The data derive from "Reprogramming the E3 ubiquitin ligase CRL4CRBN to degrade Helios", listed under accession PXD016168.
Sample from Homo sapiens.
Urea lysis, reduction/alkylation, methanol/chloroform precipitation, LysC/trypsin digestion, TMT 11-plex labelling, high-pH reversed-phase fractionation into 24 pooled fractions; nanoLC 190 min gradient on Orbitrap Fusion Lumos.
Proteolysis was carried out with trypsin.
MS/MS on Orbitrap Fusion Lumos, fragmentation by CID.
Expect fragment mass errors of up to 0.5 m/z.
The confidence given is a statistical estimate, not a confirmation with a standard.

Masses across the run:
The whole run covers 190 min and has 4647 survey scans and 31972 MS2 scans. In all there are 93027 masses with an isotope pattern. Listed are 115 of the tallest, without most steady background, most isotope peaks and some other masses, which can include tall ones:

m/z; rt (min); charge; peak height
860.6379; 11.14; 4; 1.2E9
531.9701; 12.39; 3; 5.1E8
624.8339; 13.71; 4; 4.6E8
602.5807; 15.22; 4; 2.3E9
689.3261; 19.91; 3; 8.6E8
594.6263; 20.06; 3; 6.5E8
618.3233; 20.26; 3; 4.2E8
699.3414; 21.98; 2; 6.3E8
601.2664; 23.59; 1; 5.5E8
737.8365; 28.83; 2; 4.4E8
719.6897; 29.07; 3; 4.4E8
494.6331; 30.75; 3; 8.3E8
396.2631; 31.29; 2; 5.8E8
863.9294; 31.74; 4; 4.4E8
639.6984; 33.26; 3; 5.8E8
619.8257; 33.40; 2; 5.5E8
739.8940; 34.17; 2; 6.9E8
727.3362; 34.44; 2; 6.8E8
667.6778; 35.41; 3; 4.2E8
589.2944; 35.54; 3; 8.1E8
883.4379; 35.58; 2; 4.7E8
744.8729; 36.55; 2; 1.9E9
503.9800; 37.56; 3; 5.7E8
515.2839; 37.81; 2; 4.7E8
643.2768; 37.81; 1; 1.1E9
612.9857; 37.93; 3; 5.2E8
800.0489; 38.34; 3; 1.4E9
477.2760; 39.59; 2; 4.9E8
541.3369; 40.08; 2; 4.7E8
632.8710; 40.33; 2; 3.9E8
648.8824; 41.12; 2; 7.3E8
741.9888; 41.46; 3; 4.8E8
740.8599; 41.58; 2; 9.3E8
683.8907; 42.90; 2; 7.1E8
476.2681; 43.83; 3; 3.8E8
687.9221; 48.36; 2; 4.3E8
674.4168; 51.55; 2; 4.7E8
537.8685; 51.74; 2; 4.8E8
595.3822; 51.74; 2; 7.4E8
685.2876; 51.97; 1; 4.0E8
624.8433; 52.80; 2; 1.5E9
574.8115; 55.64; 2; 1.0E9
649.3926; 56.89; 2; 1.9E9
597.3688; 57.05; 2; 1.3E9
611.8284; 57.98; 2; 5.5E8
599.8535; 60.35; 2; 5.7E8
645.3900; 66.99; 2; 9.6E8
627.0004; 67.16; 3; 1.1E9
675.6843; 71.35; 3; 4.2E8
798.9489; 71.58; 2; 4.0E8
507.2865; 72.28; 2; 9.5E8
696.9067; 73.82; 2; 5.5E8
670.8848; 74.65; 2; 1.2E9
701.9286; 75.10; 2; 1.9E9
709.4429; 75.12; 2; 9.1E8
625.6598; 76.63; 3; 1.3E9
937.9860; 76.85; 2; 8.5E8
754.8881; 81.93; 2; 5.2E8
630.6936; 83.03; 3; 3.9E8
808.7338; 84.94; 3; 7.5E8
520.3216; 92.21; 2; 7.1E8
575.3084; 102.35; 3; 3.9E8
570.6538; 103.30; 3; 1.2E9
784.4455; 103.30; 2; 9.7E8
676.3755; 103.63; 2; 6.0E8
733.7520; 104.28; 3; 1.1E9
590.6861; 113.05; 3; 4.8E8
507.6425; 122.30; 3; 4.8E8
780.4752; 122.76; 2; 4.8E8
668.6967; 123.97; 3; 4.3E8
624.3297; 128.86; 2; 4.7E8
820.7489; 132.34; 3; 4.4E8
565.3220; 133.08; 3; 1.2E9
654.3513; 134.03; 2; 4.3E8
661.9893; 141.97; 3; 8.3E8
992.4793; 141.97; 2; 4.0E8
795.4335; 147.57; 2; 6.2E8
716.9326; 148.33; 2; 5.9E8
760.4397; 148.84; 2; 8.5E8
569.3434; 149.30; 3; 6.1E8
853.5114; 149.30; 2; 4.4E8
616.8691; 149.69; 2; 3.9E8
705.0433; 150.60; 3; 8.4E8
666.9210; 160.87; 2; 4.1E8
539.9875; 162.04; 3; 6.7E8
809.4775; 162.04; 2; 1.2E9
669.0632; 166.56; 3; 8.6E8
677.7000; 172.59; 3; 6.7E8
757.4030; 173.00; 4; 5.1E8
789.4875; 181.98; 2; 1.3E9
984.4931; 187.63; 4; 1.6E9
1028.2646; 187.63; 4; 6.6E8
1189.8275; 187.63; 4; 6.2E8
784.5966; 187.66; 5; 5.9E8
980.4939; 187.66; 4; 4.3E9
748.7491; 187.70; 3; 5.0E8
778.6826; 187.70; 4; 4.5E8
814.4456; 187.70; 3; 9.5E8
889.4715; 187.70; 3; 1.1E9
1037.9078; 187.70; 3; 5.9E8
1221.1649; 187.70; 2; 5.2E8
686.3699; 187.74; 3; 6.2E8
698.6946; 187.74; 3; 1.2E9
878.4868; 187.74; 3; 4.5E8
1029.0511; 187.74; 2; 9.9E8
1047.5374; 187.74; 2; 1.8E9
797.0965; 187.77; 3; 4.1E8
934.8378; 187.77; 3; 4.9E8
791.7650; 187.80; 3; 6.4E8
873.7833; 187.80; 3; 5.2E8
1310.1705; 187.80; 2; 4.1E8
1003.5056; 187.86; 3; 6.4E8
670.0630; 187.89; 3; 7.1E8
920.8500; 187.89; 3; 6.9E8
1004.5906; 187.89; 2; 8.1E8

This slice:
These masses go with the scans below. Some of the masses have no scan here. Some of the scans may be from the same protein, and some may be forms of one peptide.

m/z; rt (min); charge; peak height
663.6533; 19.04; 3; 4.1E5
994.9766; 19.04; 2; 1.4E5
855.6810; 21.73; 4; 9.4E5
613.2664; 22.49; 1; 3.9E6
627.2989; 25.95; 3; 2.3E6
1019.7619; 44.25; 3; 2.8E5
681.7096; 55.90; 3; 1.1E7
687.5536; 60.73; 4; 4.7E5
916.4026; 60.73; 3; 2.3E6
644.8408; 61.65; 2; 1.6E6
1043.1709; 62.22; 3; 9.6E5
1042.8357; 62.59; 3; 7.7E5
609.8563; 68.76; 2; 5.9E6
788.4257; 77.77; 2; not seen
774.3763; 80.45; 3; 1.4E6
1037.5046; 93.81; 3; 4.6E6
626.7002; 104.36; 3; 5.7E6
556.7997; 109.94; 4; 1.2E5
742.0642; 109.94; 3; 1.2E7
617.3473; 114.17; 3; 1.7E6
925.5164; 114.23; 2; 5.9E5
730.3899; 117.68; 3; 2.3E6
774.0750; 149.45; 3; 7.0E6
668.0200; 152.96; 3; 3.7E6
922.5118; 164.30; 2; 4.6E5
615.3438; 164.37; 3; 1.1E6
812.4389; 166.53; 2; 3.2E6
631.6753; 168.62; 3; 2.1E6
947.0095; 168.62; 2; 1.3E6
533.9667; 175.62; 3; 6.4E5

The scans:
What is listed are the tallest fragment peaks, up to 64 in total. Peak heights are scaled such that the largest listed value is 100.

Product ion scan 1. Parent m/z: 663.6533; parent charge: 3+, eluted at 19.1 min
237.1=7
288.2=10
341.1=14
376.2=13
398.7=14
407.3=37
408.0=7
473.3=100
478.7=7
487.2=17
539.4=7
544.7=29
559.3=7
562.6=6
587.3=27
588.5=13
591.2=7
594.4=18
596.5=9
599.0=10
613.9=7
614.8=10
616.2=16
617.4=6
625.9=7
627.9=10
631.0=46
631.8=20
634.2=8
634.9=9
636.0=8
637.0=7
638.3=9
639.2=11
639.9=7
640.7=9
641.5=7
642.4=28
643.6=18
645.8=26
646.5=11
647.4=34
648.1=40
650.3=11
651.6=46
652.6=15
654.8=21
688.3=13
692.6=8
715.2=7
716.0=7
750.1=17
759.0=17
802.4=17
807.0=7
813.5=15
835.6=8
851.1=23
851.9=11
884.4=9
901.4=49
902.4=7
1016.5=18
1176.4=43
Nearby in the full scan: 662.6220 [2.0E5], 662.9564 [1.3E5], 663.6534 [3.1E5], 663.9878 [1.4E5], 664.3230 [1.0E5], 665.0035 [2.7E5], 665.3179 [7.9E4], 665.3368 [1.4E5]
Possible sequences: {"IAAESSENVDC(+57.02)PENPK(+229.16)": "almost certain"}
Source protein: Leucine-rich repeat flightless-interacting protein 1 (LRRFIP1, Q32MZ4)
Fragment ions:
376.2 y1
473.3 y2
587.3 y3
813.5 y5
407.3 y5^2
487.2 y6^2
594.4 y8^2
651.6 y9^2
559.3 b6
688.3 b7
802.4 b8
901.4 b9
1016.5 b10
1176.4 b11
759.0 b14^2
642.4 y9-H2O^2
884.4 b9-NH3
588.5 y3 M+1
902.4 b9 M+1

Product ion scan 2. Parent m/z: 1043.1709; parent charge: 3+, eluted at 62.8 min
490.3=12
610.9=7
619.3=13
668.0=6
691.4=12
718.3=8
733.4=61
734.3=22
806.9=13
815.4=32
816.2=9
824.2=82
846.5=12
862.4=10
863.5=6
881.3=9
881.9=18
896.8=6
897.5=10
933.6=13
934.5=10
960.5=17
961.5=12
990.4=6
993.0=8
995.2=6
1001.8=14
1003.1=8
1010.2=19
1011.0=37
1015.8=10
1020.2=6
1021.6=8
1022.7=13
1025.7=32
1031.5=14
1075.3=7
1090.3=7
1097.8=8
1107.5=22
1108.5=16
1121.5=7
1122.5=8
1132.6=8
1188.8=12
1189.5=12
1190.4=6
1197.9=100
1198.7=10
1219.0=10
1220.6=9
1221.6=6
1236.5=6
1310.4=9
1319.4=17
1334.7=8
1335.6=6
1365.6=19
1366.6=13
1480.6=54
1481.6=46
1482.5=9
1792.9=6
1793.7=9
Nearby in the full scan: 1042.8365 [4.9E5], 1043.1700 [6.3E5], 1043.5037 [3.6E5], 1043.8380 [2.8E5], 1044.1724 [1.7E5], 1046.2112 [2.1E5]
Possible sequences: {"(+229.16)-SSSSLGNATSDEDPNTNIM(+15.99)NINENK(+229.16) picked at isotope +1": "highly likely"}
Source protein: Cell division cycle-associated protein 2 (CDCA2, Q69YH5)
Fragment ions:
490.3 y2
619.3 y3
733.4 y4
846.5 y5
960.5 y6
1107.5 y7
1220.6 y8
610.9 y8^2
1334.7 y9
668.0 y9^2
718.3 y10^2
824.2 y12^2
881.9 y13^2
1219.0 y20^2
691.4 b5
862.4 b7
933.6 b8
1121.5 b10
1236.5 b11
1365.6 b12
1480.6 b13
1792.9 b16
896.8 b16^2
1197.9 b21^2
1319.4 b23^2
734.3 y4 M+1
863.5 b7 M+1
934.5 b8 M+1
961.5 y6 M+1
1108.5 y7 M+1
1221.6 y8 M+1
1335.6 y9 M+1
1366.6 b12 M+1
1481.6 b13 M+1

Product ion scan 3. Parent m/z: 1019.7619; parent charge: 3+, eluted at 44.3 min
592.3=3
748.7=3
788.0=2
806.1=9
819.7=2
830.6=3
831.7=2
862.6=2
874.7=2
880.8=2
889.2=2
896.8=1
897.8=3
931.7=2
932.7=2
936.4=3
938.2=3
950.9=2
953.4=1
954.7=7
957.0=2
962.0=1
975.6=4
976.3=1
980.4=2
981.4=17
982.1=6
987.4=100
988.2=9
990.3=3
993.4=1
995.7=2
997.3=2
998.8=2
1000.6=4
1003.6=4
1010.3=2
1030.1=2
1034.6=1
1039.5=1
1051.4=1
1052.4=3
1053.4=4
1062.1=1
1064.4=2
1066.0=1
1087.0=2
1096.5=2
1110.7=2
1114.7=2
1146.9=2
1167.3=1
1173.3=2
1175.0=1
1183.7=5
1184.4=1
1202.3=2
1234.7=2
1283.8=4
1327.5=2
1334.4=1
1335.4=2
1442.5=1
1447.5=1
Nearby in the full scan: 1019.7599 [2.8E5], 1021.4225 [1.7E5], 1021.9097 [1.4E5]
Possible sequences: {"(+229.16)-C(+57.02)TLPEHESPSQDIS(+79.97)DAC(+57.02)EAESTER": "highly likely"}
Source protein: Leucine-rich repeat flightless-interacting protein 1 (LRRFIP1, Q32MZ4)
Fragment ions:
981.4 y8
1052.4 y9
938.2 y16^2
830.6 b5
592.3 b8^2
806.1 b12^2
862.6 b13^2
1003.6 b15^2
954.7 b15-H3PO4^2
990.3 b16-H3PO4^2
1234.7 b20-H3PO4^2
987.4 p-H3PO4^3
831.7 b5 M+1

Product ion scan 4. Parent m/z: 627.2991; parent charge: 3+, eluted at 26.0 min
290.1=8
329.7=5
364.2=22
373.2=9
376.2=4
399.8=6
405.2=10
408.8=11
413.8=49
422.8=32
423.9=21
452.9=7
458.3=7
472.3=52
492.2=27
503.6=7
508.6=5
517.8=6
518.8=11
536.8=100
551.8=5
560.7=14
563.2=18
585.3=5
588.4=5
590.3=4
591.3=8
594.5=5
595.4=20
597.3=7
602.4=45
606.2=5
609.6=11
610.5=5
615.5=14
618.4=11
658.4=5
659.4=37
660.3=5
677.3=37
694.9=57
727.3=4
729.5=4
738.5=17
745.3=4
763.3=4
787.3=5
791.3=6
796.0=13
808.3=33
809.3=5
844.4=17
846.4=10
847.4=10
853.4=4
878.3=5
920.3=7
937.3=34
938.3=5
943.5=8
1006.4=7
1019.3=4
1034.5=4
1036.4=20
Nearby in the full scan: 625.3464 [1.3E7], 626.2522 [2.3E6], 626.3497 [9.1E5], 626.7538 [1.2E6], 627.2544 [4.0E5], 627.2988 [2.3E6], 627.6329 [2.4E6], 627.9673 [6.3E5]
Possible sequences: {"(+229.16)-HAGYSVVEMNASDDR": "almost certain"}
Source protein: Chromosome transmission fidelity protein 18 homolog (CHTF18, Q8WVB6)
Fragment ions:
290.1 y2
405.2 y3
492.2 y4
563.2 y5
677.3 y6
808.3 y7
937.3 y8
1036.4 y9
518.8 y9^2
658.4 b4
329.7 b4^2
745.3 b5
373.2 b5^2
844.4 b6
422.8 b6^2
943.5 b7
472.3 b7^2
536.8 b8^2
602.4 b9^2
659.4 b10^2
694.9 b11^2
738.5 b12^2
796.0 b13^2
853.4 b14^2
791.3 y7-NH3
920.3 y8-NH3
727.3 b5-H2O
809.3 y7 M+1
938.3 y8 M+1

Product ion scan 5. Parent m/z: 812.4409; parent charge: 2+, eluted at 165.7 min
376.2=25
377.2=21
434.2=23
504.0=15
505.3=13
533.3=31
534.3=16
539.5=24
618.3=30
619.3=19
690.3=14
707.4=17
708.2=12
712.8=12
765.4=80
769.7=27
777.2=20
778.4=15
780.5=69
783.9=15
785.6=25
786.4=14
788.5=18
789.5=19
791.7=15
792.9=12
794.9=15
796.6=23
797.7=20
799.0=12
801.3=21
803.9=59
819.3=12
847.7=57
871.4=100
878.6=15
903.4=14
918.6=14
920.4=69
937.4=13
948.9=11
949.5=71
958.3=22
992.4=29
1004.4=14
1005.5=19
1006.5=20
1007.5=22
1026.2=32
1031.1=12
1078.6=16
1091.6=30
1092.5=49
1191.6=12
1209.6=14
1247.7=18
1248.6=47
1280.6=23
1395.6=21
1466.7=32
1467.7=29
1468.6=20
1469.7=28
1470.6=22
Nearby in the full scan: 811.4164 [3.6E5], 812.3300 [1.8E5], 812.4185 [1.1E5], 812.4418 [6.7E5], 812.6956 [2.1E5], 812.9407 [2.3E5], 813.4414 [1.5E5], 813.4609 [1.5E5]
Possible sequences: {"(+229.16)-FGVSSVAEAMALGR": "highly likely"}
Source protein: DNA polymerase delta catalytic subunit (POLD1, P28340)
Fragment ions:
618.3 y6
1004.4 y10
1091.6 y11
1247.7 y13
434.2 b2
533.3 b3
707.4 b5
1006.5 b8
801.3 y8-NH3
788.5 b6-H2O
505.3 a3

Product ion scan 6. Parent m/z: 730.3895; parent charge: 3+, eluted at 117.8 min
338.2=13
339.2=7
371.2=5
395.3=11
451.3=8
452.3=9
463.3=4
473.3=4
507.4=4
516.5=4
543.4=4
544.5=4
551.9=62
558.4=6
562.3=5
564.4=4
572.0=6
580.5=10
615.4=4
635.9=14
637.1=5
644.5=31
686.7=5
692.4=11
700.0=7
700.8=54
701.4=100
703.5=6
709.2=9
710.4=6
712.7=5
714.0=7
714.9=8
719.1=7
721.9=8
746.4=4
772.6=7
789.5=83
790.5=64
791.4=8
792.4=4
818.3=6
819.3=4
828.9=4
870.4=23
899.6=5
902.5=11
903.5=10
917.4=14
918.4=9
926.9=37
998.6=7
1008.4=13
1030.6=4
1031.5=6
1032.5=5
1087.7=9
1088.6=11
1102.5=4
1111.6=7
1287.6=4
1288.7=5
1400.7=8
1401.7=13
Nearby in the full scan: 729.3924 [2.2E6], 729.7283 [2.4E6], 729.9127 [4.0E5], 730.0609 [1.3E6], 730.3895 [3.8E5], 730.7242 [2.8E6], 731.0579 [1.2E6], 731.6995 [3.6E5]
Possible sequences: {"(+229.16)-SNNGTDVNAGQIPQLLYR": "almost certain"}
Source protein: E3 ubiquitin-protein ligase MYCBP2 (MYCBP2, O75592)
Fragment ions:
338.2 y2
451.3 y3
564.4 y4
692.4 y5
789.5 y6
395.3 y6^2
902.5 y7
452.3 y7^2
1030.6 y8
1087.7 y9
544.5 y9^2
818.3 b6
917.4 b7
1031.5 b8
1102.5 b9
551.9 b9^2
1287.6 b11
644.5 b11^2
1400.7 b12
700.8 b12^2
870.4 b15^2
926.9 b16^2
1008.4 b17^2
819.3 b6 M+1
918.4 b7 M+1
1032.5 b8 M+1

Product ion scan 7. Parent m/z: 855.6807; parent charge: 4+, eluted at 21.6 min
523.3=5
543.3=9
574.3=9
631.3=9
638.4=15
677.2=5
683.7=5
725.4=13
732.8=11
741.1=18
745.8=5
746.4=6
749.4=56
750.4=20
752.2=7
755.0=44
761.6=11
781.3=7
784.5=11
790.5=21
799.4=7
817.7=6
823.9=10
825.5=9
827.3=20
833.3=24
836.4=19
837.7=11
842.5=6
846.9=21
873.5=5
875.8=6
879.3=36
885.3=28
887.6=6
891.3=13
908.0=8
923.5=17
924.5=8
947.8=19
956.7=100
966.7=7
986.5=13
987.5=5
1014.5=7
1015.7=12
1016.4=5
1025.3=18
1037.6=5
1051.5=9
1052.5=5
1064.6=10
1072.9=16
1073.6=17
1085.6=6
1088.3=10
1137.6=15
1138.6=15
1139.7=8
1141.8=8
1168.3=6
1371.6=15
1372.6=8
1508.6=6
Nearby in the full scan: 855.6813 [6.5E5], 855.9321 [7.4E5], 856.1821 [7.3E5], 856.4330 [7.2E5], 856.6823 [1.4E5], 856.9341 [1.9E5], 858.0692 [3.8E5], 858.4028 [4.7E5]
Possible sequences: {"(+229.16)-EGQSPASQAGTQHPPAQATAHSQSSPEFK(+229.16)": "almost certain"}
Source protein: Ras and Rab interactor 3 (RIN3, Q8TB24)
Fragment ions:
523.3 y2
749.4 y4
836.4 y5
923.5 y6
1051.5 y7
1138.6 y8
823.9 y13^2
908.0 y15^2
956.7 y16^2
1025.3 y17^2
1168.3 y20^2
631.3 b4
799.4 b6
1014.5 b8
1085.6 b9
543.3 b9^2
1371.6 b12
1508.6 b13
755.0 b13^2
887.6 b16^2
1037.6 b19^2
1072.9 b20^2
1141.8 b21^2
761.6 b21^3
790.5 b22^3
833.3 b23^3
891.3 b25^3
781.3 b6-H2O
986.5 a8
638.4 y9^2 or y16^3
750.4 y4 M+1
924.5 y6 M+1
1052.5 y7 M+1
1372.6 b12 M+1

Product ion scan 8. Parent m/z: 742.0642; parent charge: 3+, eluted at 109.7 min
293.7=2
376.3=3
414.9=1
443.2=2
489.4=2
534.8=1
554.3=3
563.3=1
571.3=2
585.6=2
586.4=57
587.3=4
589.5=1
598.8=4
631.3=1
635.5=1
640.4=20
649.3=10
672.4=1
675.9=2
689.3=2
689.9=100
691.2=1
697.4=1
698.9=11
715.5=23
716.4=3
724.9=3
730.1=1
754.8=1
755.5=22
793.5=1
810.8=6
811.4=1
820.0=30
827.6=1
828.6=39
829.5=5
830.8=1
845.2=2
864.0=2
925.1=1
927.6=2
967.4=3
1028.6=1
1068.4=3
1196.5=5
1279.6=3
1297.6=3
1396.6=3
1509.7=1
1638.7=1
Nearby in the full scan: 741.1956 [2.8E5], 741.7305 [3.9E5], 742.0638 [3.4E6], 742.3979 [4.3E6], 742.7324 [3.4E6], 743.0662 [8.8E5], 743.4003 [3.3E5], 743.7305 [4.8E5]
Possible sequences: {"(+229.16)-SEGGEDYTGATVIEPLK(+229.16)": "almost certain"}
Source protein: DNA polymerase delta catalytic subunit (POLD1, P28340)
Fragment ions:
376.3 y1
489.4 y2
586.4 y3
293.7 y3^2
715.5 y4
828.6 y5
927.6 y6
1028.6 y7
689.3 b5
967.4 b7
1068.4 b8
1196.5 b10
598.8 b10^2
1297.6 b11
649.3 b11^2
1396.6 b12
698.9 b12^2
755.5 b13^2
1638.7 b14
820.0 b14^2
554.3 b9-H2O^2
1279.6 b11-H2O
640.4 b11-H2O^2
689.9 b12-H2O^2
810.8 b14-H2O^2
587.3 y3 M+1
716.4 y4 M+1
829.5 y5 M+1

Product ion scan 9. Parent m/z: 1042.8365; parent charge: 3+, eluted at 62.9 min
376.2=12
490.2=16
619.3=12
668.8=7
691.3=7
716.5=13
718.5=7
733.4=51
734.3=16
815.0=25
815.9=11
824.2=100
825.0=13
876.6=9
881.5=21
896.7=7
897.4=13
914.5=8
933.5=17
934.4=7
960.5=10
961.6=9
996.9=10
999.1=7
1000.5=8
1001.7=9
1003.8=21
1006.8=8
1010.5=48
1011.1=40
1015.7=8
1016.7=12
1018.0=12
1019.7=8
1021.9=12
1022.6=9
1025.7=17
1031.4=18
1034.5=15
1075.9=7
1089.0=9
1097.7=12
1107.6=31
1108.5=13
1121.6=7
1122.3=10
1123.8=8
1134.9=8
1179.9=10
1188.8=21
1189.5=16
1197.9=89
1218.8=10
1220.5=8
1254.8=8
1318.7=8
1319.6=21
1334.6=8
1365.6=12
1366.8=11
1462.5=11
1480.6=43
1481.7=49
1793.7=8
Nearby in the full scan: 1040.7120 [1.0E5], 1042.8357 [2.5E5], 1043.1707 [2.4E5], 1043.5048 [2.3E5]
Possible sequences: {"(+229.16)-SSSSLGNATSDEDPNTNIM(+15.99)NINENK(+229.16)": "almost certain"}
Source protein: Cell division cycle-associated protein 2 (CDCA2, Q69YH5)
Fragment ions:
376.2 y1
490.2 y2
619.3 y3
733.4 y4
960.5 y6
1107.6 y7
1220.5 y8
1334.6 y9
718.5 y10^2
824.2 y12^2
881.5 y13^2
1003.8 y15^2
1097.7 y17^2
1218.8 y20^2
1318.7 y22^2
691.3 b5
933.5 b8
1034.5 b9
1121.6 b10
1365.6 b12
1480.6 b13
897.4 b16^2
1010.5 b18^2
1197.9 b21^2
1254.8 b22^2
815.0 y12-H2O^2
1001.7 b18-H2O^2
734.3 y4 M+1
934.4 b8 M+1
1108.5 y7 M+1
1366.8 b12 M+1
1481.7 b13 M+1

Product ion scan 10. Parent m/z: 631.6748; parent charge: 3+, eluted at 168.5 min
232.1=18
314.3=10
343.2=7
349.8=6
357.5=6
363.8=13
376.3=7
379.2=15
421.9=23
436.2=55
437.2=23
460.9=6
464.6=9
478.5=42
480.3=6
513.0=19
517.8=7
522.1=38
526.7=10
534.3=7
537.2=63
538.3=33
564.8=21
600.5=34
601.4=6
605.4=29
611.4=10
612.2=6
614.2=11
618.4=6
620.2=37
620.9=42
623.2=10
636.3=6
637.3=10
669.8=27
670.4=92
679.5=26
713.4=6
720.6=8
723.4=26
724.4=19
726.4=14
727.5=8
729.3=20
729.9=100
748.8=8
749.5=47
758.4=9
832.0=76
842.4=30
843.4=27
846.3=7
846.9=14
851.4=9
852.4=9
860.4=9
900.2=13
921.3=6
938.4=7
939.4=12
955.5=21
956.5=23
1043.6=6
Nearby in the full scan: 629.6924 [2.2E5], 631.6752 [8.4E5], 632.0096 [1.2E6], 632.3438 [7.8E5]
Possible sequences: {"(+229.16)-LPC(+57.02)LEISQSVTGFGR": "almost certain"}
Source protein: DNA polymerase delta catalytic subunit (POLD1, P28340)
Fragment ions:
232.1 y2
379.2 y3
436.2 y4
537.2 y5
636.3 y6
723.4 y7
851.4 y8
938.4 y9
526.7 y10^2
343.2 b1
713.4 b4
842.4 b5
955.5 b6
478.5 b6^2
522.1 b7^2
729.3 b11^2
758.4 b12^2
860.4 b14^2
618.4 y6-H2O
513.0 b7-H2O^2
620.2 b9-H2O^2

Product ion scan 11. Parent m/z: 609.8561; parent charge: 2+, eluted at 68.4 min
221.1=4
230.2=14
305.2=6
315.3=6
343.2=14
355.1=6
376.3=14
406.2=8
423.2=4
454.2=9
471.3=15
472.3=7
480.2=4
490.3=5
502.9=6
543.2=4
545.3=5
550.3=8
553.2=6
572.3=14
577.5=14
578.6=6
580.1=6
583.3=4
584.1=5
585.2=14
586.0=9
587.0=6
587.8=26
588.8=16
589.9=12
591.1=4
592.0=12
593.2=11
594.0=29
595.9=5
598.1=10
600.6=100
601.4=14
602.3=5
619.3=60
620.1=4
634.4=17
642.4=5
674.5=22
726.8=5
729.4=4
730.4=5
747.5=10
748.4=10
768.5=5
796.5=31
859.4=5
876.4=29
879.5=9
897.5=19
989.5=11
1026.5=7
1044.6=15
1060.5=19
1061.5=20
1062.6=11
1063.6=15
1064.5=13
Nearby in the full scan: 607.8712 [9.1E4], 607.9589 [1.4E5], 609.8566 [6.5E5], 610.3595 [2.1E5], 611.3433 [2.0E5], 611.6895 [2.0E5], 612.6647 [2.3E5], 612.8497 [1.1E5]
Possible sequences: {"(+229.16)-LQEPVTFR": "almost certain"}
Source protein: Zinc finger protein 8 (ZNF8, P17098)
Fragment ions:
423.2 y3
619.3 y5
748.4 y6
876.4 y7
343.2 b1
471.3 b2
796.5 b5
897.5 b6
1044.6 b7
305.2 y2-NH3
406.2 y3-NH3
730.4 y6-H2O
859.4 y7-NH3
454.2 b2-NH3
583.3 b3-NH3
879.5 b6-H2O
1026.5 b7-H2O
315.3 a1
572.3 a3
768.5 a5
600.6 p-H2O^2
620.1 y5 M+1

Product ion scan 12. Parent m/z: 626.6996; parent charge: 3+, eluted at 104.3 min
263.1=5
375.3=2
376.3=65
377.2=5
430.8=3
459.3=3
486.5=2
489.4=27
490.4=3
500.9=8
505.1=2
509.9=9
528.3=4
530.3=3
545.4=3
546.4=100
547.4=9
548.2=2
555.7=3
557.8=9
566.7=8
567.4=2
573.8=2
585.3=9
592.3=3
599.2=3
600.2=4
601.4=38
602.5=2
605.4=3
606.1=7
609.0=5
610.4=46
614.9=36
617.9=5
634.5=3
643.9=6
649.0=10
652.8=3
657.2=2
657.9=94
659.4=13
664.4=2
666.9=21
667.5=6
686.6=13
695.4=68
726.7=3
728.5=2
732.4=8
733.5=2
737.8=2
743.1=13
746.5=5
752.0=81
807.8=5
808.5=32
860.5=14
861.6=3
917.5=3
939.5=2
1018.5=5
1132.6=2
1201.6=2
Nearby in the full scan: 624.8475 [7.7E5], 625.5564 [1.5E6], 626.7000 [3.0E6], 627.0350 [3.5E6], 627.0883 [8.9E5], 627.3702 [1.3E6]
Possible sequences: {"(+229.16)-QQVFQGTNSLGLK(+229.16)": "almost certain"}
Source protein: Nuclear receptor coactivator 3 (NCOA3, Q9Y6Q9)
Fragment ions:
376.3 y1
489.4 y2
546.4 y3
659.4 y4
746.5 y5
573.8 y9^2
585.3 b3
732.4 b4
917.5 b6
459.3 b6^2
1132.6 b8
566.7 b8^2
610.4 b9^2
666.9 b10^2
695.4 b11^2
752.0 b12^2
528.3 y3-H2O
728.5 y5-H2O
567.4 b3-H2O
557.8 b8-H2O^2
1201.6 b9-H2O
601.4 b9-H2O^2
657.9 b10-H2O^2
686.6 b11-H2O^2
743.1 b12-H2O^2
500.9 b7-H2O^2 or y8-H2O^2
509.9 y8^2 or b7^2
860.5 b5 or y6
377.2 y1 M+1
490.4 y2 M+1
547.4 y3 M+1
733.5 b4 M+1

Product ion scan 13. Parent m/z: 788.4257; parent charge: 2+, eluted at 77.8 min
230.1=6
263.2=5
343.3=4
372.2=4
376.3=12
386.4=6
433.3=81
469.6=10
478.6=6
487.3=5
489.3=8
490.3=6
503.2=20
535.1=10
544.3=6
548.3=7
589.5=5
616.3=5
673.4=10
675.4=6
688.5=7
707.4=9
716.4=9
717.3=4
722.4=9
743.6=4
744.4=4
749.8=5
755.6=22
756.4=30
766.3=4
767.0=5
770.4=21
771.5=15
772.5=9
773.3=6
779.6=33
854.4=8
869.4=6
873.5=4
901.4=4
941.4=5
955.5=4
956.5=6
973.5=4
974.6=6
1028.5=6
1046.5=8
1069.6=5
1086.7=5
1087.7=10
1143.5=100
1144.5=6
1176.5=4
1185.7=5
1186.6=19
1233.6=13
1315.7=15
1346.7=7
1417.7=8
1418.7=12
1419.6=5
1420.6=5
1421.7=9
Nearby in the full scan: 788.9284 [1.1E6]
Possible sequences: {"(+229.16)-LGSGYFSSN(+0.98)GK(+229.16)": "almost certain"}
Source protein: Cell division cycle-associated protein 2 (CDCA2, Q69YH5)
Fragment ions:
376.3 y1
433.3 y2
548.3 y3
722.4 y5
869.4 y6
1176.5 y9
1233.6 y10
343.3 b1
487.3 b3
544.3 b4
707.4 b5
854.4 b6
941.4 b7
1028.5 b8
1143.5 b9
372.2 a2
779.6 p-H2O^2
1144.5 b9 M+1

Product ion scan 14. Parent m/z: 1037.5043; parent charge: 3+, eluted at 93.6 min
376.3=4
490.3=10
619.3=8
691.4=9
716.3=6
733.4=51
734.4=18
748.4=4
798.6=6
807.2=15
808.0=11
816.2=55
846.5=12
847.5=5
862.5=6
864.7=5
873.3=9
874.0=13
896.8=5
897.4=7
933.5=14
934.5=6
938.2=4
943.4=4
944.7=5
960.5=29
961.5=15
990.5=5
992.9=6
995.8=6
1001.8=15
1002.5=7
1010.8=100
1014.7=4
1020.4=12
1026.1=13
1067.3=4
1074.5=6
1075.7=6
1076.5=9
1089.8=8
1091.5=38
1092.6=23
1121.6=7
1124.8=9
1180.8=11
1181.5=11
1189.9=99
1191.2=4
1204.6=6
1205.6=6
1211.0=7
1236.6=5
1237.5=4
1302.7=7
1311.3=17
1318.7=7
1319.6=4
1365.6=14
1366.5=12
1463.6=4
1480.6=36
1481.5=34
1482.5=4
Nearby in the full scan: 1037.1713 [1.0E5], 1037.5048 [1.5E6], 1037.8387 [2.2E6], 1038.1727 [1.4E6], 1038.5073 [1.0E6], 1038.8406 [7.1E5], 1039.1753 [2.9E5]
Relative to scan 9, this peptide measures about 16.00 Da lighter. The peaks in common include scan 9's b10, b12, b13, b18^2, y2, y3, y4 and y6. Shifted by that mass, divided by the ion's charge: scan 9's b21^2 to 1189.9, y7 to 1091.5, y8 to 1204.6, y9 to 1318.7, y12^2 to 816.2.
Possible sequences: {"(+229.16)-SSSSLGNATSDEDPNTNIMNINENK(+229.16)": "almost certain"}
Source protein: Cell division cycle-associated protein 2 (CDCA2, Q69YH5)
Fragment ions:
490.3 y2
619.3 y3
733.4 y4
846.5 y5
960.5 y6
1091.5 y7
1204.6 y8
1318.7 y9
816.2 y12^2
873.3 y13^2
938.2 y14^2
995.8 y15^2
1089.8 y17^2
1211.0 y20^2
691.4 b5
748.4 b6
862.5 b7
933.5 b8
1121.6 b10
1236.6 b11
1365.6 b12
1480.6 b13
1010.8 b18^2
1076.5 b19^2
1189.9 b21^2
1311.3 b23^2
716.3 y4-NH3
943.4 y6-NH3
1074.5 y7-NH3
1463.6 b13-NH3
1180.8 b21-H2O^2
734.4 y4 M+1
847.5 y5 M+1
934.5 b8 M+1
961.5 y6 M+1
1092.6 y7 M+1
1205.6 y8 M+1
1237.5 b11 M+1
1319.6 y9 M+1
1366.5 b12 M+1
1481.5 b13 M+1

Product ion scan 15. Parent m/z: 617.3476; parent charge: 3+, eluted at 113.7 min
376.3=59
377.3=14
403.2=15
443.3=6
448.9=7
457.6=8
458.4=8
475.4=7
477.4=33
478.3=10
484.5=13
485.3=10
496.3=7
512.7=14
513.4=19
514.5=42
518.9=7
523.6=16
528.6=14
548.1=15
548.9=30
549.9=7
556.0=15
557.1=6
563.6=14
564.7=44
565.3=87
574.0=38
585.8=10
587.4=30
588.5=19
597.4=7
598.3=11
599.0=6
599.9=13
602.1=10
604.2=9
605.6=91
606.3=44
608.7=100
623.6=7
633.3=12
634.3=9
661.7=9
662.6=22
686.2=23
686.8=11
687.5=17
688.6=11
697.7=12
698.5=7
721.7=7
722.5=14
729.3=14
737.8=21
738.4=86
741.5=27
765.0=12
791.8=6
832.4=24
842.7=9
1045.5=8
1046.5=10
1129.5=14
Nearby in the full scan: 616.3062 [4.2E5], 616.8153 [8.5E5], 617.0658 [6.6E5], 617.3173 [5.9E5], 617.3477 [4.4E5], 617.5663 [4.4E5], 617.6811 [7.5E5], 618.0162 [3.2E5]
Possible sequences: {"(+229.16)-C(+57.02)GWPTTITVQTK(+229.16)": "highly likely"}
Source protein: E3 ubiquitin-protein ligase MYCBP2 (MYCBP2, O75592)
Fragment ions:
376.3 y1
477.4 y2
605.6 y3
633.3 b3
1045.5 b7
523.6 b7^2
574.0 b8^2
623.6 b9^2
737.8 b11^2
514.5 b7-H2O^2
687.5 b10^2 or y4-NH3
377.3 y1 M+1
478.3 y2 M+1

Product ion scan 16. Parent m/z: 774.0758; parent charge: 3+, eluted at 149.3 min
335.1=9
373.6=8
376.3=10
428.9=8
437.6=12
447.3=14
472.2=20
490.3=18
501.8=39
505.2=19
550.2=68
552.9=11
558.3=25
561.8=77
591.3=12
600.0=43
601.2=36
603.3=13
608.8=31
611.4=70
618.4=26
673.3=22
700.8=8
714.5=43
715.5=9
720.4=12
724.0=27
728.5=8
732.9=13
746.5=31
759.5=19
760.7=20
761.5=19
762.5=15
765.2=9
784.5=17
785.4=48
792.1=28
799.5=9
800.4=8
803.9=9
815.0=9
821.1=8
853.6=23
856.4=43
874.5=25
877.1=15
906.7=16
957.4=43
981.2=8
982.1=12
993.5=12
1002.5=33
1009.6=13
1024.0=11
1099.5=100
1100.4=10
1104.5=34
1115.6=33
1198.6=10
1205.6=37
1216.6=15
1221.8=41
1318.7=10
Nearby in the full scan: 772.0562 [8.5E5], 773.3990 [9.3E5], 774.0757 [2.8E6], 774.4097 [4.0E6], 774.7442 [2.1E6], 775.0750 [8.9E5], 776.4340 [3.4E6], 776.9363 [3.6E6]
Possible sequences: {"(+229.16)-LFQQQQLTFTAALEHC(+57.02)R": "almost certain"}
Source protein: Sperm acrosome-associated protein 9 (SPACA9, Q96E40)
Fragment ions:
335.1 y2
472.2 y3
601.2 y4
714.5 y5
785.4 y6
856.4 y7
428.9 y7^2
957.4 y8
1104.5 y9
552.9 y9^2
1205.6 y10
603.3 y10^2
1318.7 y11
490.3 b2
618.4 b3
746.5 b4
373.6 b4^2
874.5 b5
1002.5 b6
1115.6 b7
1216.6 b8
608.8 b8^2
732.9 b10^2
803.9 b12^2
993.5 b15^2
728.5 b4-H2O
1198.6 b8-H2O
600.0 b8-H2O^2
673.3 b9-H2O^2
759.5 b11-H2O^2
724.0 y12^2 or b10-H2O^2
715.5 y5 M+1

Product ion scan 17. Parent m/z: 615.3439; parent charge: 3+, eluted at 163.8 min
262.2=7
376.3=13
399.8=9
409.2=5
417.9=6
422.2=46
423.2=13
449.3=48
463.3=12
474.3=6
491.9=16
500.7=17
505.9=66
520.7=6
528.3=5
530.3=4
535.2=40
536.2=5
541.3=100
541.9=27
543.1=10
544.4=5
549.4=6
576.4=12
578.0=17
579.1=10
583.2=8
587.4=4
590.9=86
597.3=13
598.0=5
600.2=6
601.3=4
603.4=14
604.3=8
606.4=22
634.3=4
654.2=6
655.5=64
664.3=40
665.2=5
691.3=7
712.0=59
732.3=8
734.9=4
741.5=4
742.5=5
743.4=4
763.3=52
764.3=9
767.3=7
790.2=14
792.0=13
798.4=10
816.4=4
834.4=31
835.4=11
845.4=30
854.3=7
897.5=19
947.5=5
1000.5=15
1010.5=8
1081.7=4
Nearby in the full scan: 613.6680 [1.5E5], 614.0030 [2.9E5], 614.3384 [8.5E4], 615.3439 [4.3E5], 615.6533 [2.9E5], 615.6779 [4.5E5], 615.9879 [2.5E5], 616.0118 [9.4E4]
Possible sequences: {"(+229.16)-ELTGPAVLAVELC(+57.02)SR": "almost certain"}
Source protein: DNA polymerase delta catalytic subunit (POLD1, P28340)
Fragment ions:
262.2 y2
422.2 y3
535.2 y4
664.3 y5
763.3 y6
834.4 y7
417.9 y7^2
947.5 y8
474.3 y8^2
798.4 b6
399.8 b6^2
897.5 b7
449.3 b7^2
1010.5 b8
505.9 b8^2
1081.7 b9
541.3 b9^2
590.9 b10^2
655.5 b11^2
712.0 b12^2
792.0 b13^2
816.4 y7-H2O
423.2 y3 M+1
536.2 y4 M+1
665.2 y5 M+1
764.3 y6 M+1

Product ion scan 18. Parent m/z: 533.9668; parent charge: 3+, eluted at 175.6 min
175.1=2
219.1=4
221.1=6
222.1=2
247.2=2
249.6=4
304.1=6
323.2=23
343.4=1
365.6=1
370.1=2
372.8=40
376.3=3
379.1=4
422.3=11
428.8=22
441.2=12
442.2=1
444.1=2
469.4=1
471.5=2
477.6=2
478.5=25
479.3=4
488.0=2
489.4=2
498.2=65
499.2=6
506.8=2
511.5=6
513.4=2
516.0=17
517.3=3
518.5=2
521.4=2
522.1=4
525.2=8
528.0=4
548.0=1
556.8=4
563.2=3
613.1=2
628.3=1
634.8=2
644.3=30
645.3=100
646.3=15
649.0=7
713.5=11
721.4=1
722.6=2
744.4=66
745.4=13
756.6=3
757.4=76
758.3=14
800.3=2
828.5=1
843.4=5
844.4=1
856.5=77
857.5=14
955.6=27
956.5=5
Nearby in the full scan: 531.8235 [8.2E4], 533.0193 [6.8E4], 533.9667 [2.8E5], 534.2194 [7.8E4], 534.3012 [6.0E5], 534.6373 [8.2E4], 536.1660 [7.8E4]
Possible sequences: {"(+229.16)-LWDLVVFGHER": "almost certain"}
Source protein: Chromosome transmission fidelity protein 18 homolog (CHTF18, Q8WVB6)
Fragment ions:
175.1 y1
304.1 y2
441.2 y3
221.1 y3^2
498.2 y4
249.6 y4^2
645.3 y5
323.2 y5^2
744.4 y6
372.8 y6^2
843.4 y7
422.3 y7^2
644.3 b3
757.4 b4
856.5 b5
428.8 b5^2
955.6 b6
478.5 b6^2
649.0 b9^2
713.5 b10^2
442.2 y3 M+1
499.2 y4 M+1
646.3 y5 M+1
745.4 y6 M+1
758.3 b4 M+1
844.4 y7 M+1
857.5 b5 M+1

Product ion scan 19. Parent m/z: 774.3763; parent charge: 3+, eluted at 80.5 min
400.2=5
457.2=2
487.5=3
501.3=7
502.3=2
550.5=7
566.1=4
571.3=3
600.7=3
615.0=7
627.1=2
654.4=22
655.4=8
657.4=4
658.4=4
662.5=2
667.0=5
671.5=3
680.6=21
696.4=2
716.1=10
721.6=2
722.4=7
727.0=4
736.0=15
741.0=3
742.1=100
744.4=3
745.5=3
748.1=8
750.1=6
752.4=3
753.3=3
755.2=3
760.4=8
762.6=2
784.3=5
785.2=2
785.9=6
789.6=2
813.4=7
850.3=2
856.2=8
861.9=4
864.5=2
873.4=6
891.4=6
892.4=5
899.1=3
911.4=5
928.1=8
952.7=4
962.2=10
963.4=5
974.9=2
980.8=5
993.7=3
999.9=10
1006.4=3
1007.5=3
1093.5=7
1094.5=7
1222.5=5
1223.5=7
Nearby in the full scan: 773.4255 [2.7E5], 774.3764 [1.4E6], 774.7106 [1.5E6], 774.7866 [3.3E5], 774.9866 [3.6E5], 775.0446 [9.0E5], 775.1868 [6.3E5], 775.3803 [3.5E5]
Possible sequences: {"(+229.16)-GGLNT(+79.97)PLHESDFSGVTPQR": "almost certain"}
Source protein: Cell division cycle 5-like protein (CDC5L, Q99459)
Fragment ions:
400.2 y3
657.4 y6
744.4 y7
891.4 y8
1006.4 y9
1093.5 y10
1222.5 y11
680.6 y12^2
457.2 b3
571.3 b4
752.4 b5
962.2 b7
658.4 b10^2
716.1 b11^2
873.4 y8-H2O
654.4 b5-H3PO4
864.5 b7-H3PO4
667.0 b11-H3PO4^2
742.1 p-H3PO4^3
655.4 b5-H3PO4 M+1
963.4 b7 M+1

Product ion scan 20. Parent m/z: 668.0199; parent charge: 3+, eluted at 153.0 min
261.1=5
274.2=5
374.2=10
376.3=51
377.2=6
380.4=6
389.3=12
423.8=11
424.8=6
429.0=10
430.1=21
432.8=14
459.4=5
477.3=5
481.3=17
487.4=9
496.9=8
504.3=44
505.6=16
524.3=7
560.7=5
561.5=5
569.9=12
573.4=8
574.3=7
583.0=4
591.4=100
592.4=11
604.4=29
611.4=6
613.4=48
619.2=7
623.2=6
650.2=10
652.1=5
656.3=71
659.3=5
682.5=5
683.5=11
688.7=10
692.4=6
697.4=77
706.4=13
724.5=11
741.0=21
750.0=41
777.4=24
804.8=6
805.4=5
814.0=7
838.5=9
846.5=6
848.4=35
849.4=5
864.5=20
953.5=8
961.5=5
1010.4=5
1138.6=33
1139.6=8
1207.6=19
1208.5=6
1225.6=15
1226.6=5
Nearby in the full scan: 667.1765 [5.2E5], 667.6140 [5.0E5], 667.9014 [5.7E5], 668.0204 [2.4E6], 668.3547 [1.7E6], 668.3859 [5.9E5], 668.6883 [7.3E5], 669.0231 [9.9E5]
Possible sequences: {"(+229.16)-FFSLNDGQSWSQK(+229.16)": "almost certain"}
Source protein: Nuclear receptor coactivator 3 (NCOA3, Q9Y6Q9)
Fragment ions:
376.3 y1
504.3 y2
591.4 y3
777.4 y4
389.3 y4^2
864.5 y5
432.8 y5^2
583.0 y8^2
524.3 b2
611.4 b3
724.5 b4
838.5 b5
953.5 b6
477.3 b6^2
1010.4 b7
505.6 b7^2
1138.6 b8
569.9 b8^2
1225.6 b9
613.4 b9^2
750.0 b11^2
487.4 y2-NH3
573.4 y3-H2O
846.5 y5-H2O
1207.6 b9-H2O
604.4 b9-H2O^2
697.4 b10-H2O^2
741.0 b11-H2O^2
496.9 y6^2 or b7-H2O^2
706.4 b4-H2O or b10^2
592.4 y3 M+1
1139.6 b8 M+1
1226.6 b9 M+1

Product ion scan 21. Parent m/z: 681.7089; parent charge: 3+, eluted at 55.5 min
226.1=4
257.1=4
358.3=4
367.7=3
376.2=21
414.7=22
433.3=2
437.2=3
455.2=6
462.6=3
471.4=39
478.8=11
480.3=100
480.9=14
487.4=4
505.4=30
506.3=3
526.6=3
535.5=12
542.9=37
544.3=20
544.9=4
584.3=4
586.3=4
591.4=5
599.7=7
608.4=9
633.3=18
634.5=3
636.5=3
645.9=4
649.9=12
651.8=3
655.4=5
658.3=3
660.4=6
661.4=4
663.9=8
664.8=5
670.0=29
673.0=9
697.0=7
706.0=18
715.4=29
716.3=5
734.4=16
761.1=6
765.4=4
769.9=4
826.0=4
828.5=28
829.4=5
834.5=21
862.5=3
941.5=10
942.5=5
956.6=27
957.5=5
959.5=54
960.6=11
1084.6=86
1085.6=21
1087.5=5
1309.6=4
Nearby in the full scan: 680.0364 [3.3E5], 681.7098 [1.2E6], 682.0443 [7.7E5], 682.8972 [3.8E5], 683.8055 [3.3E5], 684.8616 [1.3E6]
Possible sequences: {"(+229.16)-LDQELQQPQTQEK(+229.16)": "almost certain"}
Source protein: TP53-binding protein 1 (TP53BP1, Q12888)
Fragment ions:
376.2 y1
505.4 y2
633.3 y3
734.4 y4
367.7 y4^2
862.5 y5
959.5 y6
480.3 y6^2
1087.5 y7
544.3 y7^2
608.4 y8^2
586.3 b3
715.4 b4
828.5 b5
414.7 b5^2
956.6 b6
478.8 b6^2
1084.6 b7
542.9 b7^2
591.4 b8^2
1309.6 b9
655.4 b9^2
706.0 b10^2
769.9 b11^2
834.5 b12^2
487.4 y2-H2O
941.5 y6-H2O
471.4 y6-H2O^2
535.5 y7-H2O^2
697.0 b10-H2O^2
506.3 y2 M+1
634.5 y3 M+1
829.4 b5 M+1
957.5 b6 M+1
960.6 y6 M+1
1085.6 b7 M+1

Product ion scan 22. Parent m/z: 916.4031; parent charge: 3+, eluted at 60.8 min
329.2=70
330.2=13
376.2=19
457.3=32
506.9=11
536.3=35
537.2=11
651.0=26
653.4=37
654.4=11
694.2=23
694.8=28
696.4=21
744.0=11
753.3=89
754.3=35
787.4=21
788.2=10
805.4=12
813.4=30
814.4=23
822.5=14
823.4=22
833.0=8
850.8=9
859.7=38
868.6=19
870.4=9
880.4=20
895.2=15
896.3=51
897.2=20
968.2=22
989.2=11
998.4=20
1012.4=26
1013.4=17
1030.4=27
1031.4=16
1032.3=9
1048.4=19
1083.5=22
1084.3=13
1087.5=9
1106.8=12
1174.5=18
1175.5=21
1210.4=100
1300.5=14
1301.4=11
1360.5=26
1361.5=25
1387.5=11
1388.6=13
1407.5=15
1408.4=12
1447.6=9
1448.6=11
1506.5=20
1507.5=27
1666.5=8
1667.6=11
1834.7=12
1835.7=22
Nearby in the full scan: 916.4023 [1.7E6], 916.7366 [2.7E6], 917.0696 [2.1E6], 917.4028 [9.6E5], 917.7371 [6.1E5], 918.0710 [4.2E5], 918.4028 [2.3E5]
Possible sequences: {"(+229.16)-VPGGIC(+57.02)GC(+57.02)GSGESGC(+57.02)AVC(+57.02)GC(+57.02)C(+57.02)K(+229.16)": "almost certain"}
Source protein: E3 ubiquitin-protein ligase MYCBP2 (MYCBP2, O75592)
Fragment ions:
376.2 y1
536.3 y2
696.4 y3
753.3 y4
457.3 y5^2
1012.4 y6
506.9 y6^2
1083.5 y7
1300.5 y9
651.0 y9^2
1387.5 y10
694.2 y10^2
787.4 y12^2
968.2 y16^2
1210.4 y21^2
329.2 b1
653.4 b5
813.4 b6
870.4 b7
1030.4 b8
1087.5 b9
1174.5 b10
1360.5 b12
1447.6 b13
833.0 b15^2
868.6 b16^2
1834.7 b17
998.4 b18^2
1106.8 b20^2
895.2 y5-H2O
896.3 y5-NH3
744.0 b14-H2O^2
859.7 y14^2 or b16-H2O^2
537.2 y2 M+1
654.4 b5 M+1
754.3 y4 M+1
897.2 y5-NH3 M+1
1013.4 y6 M+1
1031.4 b8 M+1
1084.3 y7 M+1
1301.4 y9 M+1
1361.5 b12 M+1

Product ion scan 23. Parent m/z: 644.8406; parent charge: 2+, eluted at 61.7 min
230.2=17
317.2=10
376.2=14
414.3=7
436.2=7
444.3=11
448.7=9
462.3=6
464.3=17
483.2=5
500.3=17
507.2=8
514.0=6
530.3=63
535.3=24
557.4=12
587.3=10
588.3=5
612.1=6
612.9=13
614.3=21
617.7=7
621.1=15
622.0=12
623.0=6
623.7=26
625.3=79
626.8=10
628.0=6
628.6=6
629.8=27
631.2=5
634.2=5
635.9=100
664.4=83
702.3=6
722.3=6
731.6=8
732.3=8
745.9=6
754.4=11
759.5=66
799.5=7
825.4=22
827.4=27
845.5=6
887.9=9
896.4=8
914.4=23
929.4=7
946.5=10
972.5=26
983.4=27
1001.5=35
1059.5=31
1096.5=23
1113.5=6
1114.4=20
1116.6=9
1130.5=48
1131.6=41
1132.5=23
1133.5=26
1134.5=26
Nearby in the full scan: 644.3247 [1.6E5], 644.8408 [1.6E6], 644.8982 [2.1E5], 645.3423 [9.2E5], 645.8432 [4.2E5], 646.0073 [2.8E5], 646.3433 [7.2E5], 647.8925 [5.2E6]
Possible sequences: {"(+229.16)-SFAEYSSLR": "almost certain"}
Source protein: Zinc finger protein 410 (ZNF410, Q86VK4)
Fragment ions:
462.3 y4
625.3 y5
754.4 y6
825.4 y7
972.5 y8
317.2 b1
464.3 b2
535.3 b3
664.4 b4
827.4 b5
914.4 b6
1001.5 b7
1114.4 b8
444.3 y4-H2O
896.4 b6-H2O
983.4 b7-H2O
1096.5 b8-H2O
436.2 a2
507.2 a3
799.5 a5
635.9 p-H2O^2

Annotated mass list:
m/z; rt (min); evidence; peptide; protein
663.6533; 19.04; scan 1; IAAESSENVDC(+57.02)PENPK(+229.16); LRRFIP1
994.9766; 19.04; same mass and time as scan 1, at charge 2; IAAESSENVDC(+57.02)PENPK(+229.16); LRRFIP1
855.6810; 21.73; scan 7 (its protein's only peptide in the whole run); (+229.16)-EGQSPASQAGTQHPPAQATAHSQSSPEFK(+229.16); RIN3 (rests on one peptide)
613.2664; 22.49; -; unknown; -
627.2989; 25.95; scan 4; (+229.16)-HAGYSVVEMNASDDR; CHTF18
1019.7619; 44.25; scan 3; (+229.16)-C(+57.02)TLPEHESPSQDIS(+79.97)DAC(+57.02)EAESTER; LRRFIP1
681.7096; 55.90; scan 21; (+229.16)-LDQELQQPQTQEK(+229.16); TP53BP1
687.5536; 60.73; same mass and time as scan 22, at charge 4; (+229.16)-VPGGIC(+57.02)GC(+57.02)GSGESGC(+57.02)AVC(+57.02)GC(+57.02)C(+57.02)K(+229.16); MYCBP2
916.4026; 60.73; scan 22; (+229.16)-VPGGIC(+57.02)GC(+57.02)GSGESGC(+57.02)AVC(+57.02)GC(+57.02)C(+57.02)K(+229.16); MYCBP2
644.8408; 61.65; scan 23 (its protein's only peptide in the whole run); (+229.16)-SFAEYSSLR; ZNF410 (rests on one peptide)
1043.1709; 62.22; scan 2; (+229.16)-SSSSLGNATSDEDPNTNIM(+15.99)NINENK(+229.16) picked at isotope +1; CDCA2
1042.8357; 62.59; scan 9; (+229.16)-SSSSLGNATSDEDPNTNIM(+15.99)NINENK(+229.16); CDCA2
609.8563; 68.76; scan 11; (+229.16)-LQEPVTFR; ZNF8
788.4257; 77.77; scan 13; (+229.16)-LGSGYFSSN(+0.98)GK(+229.16); CDCA2
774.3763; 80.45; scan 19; (+229.16)-GGLNT(+79.97)PLHESDFSGVTPQR; CDC5L
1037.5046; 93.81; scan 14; (+229.16)-SSSSLGNATSDEDPNTNIMNINENK(+229.16); CDCA2
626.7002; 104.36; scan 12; (+229.16)-QQVFQGTNSLGLK(+229.16); NCOA3
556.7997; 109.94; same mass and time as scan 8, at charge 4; (+229.16)-SEGGEDYTGATVIEPLK(+229.16); POLD1
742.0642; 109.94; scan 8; (+229.16)-SEGGEDYTGATVIEPLK(+229.16); POLD1
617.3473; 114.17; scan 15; (+229.16)-C(+57.02)GWPTTITVQTK(+229.16); MYCBP2
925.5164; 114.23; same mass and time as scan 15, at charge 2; (+229.16)-C(+57.02)GWPTTITVQTK(+229.16); MYCBP2
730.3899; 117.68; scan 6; (+229.16)-SNNGTDVNAGQIPQLLYR; MYCBP2
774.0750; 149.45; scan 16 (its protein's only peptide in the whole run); (+229.16)-LFQQQQLTFTAALEHC(+57.02)R; SPACA9 (rests on one peptide)
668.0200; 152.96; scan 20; (+229.16)-FFSLNDGQSWSQK(+229.16); NCOA3
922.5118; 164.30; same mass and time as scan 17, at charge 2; (+229.16)-ELTGPAVLAVELC(+57.02)SR; POLD1
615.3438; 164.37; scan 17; (+229.16)-ELTGPAVLAVELC(+57.02)SR; POLD1
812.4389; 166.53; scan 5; (+229.16)-FGVSSVAEAMALGR; POLD1
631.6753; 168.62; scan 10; (+229.16)-LPC(+57.02)LEISQSVTGFGR; POLD1
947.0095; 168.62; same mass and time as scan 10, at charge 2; (+229.16)-LPC(+57.02)LEISQSVTGFGR; POLD1
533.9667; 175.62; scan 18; (+229.16)-LWDLVVFGHER; CHTF18

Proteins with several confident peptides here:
- Scans 1 and 3: 2 peptides of Leucine-rich repeat flightless-interacting protein 1 (LRRFIP1, Q32MZ4). These scans cover residues 634-649 and 726-749 of its 808 residues.
- Scans 2, 9, 13 and 14: 2 peptides of Cell division cycle-associated protein 2 (CDCA2, Q69YH5). These scans cover residues 612-622 and 665-689 of its 1023 residues.
- Scans 4 and 18: 2 peptides of Chromosome transmission fidelity protein 18 homolog (CHTF18, Q8WVB6). These scans cover residues 310-320 and 390-404 of its 975 residues.
- Scans 5, 8, 10 and 17: 4 peptides of DNA polymerase delta catalytic subunit (POLD1, P28340). These scans cover residues 181-195, 575-591, 711-725 and 763-776 of its 1107 residues.
- Scans 6, 15 and 22: 3 peptides of E3 ubiquitin-protein ligase MYCBP2 (MYCBP2, O75592). These scans cover residues 791-812, 1368-1385 and 2281-2292 of its 4678 residues.
- Scans 12 and 20: 2 peptides of Nuclear receptor coactivator 3 (NCOA3, Q9Y6Q9). These scans cover residues 304-316 and 828-840 of its 1424 residues.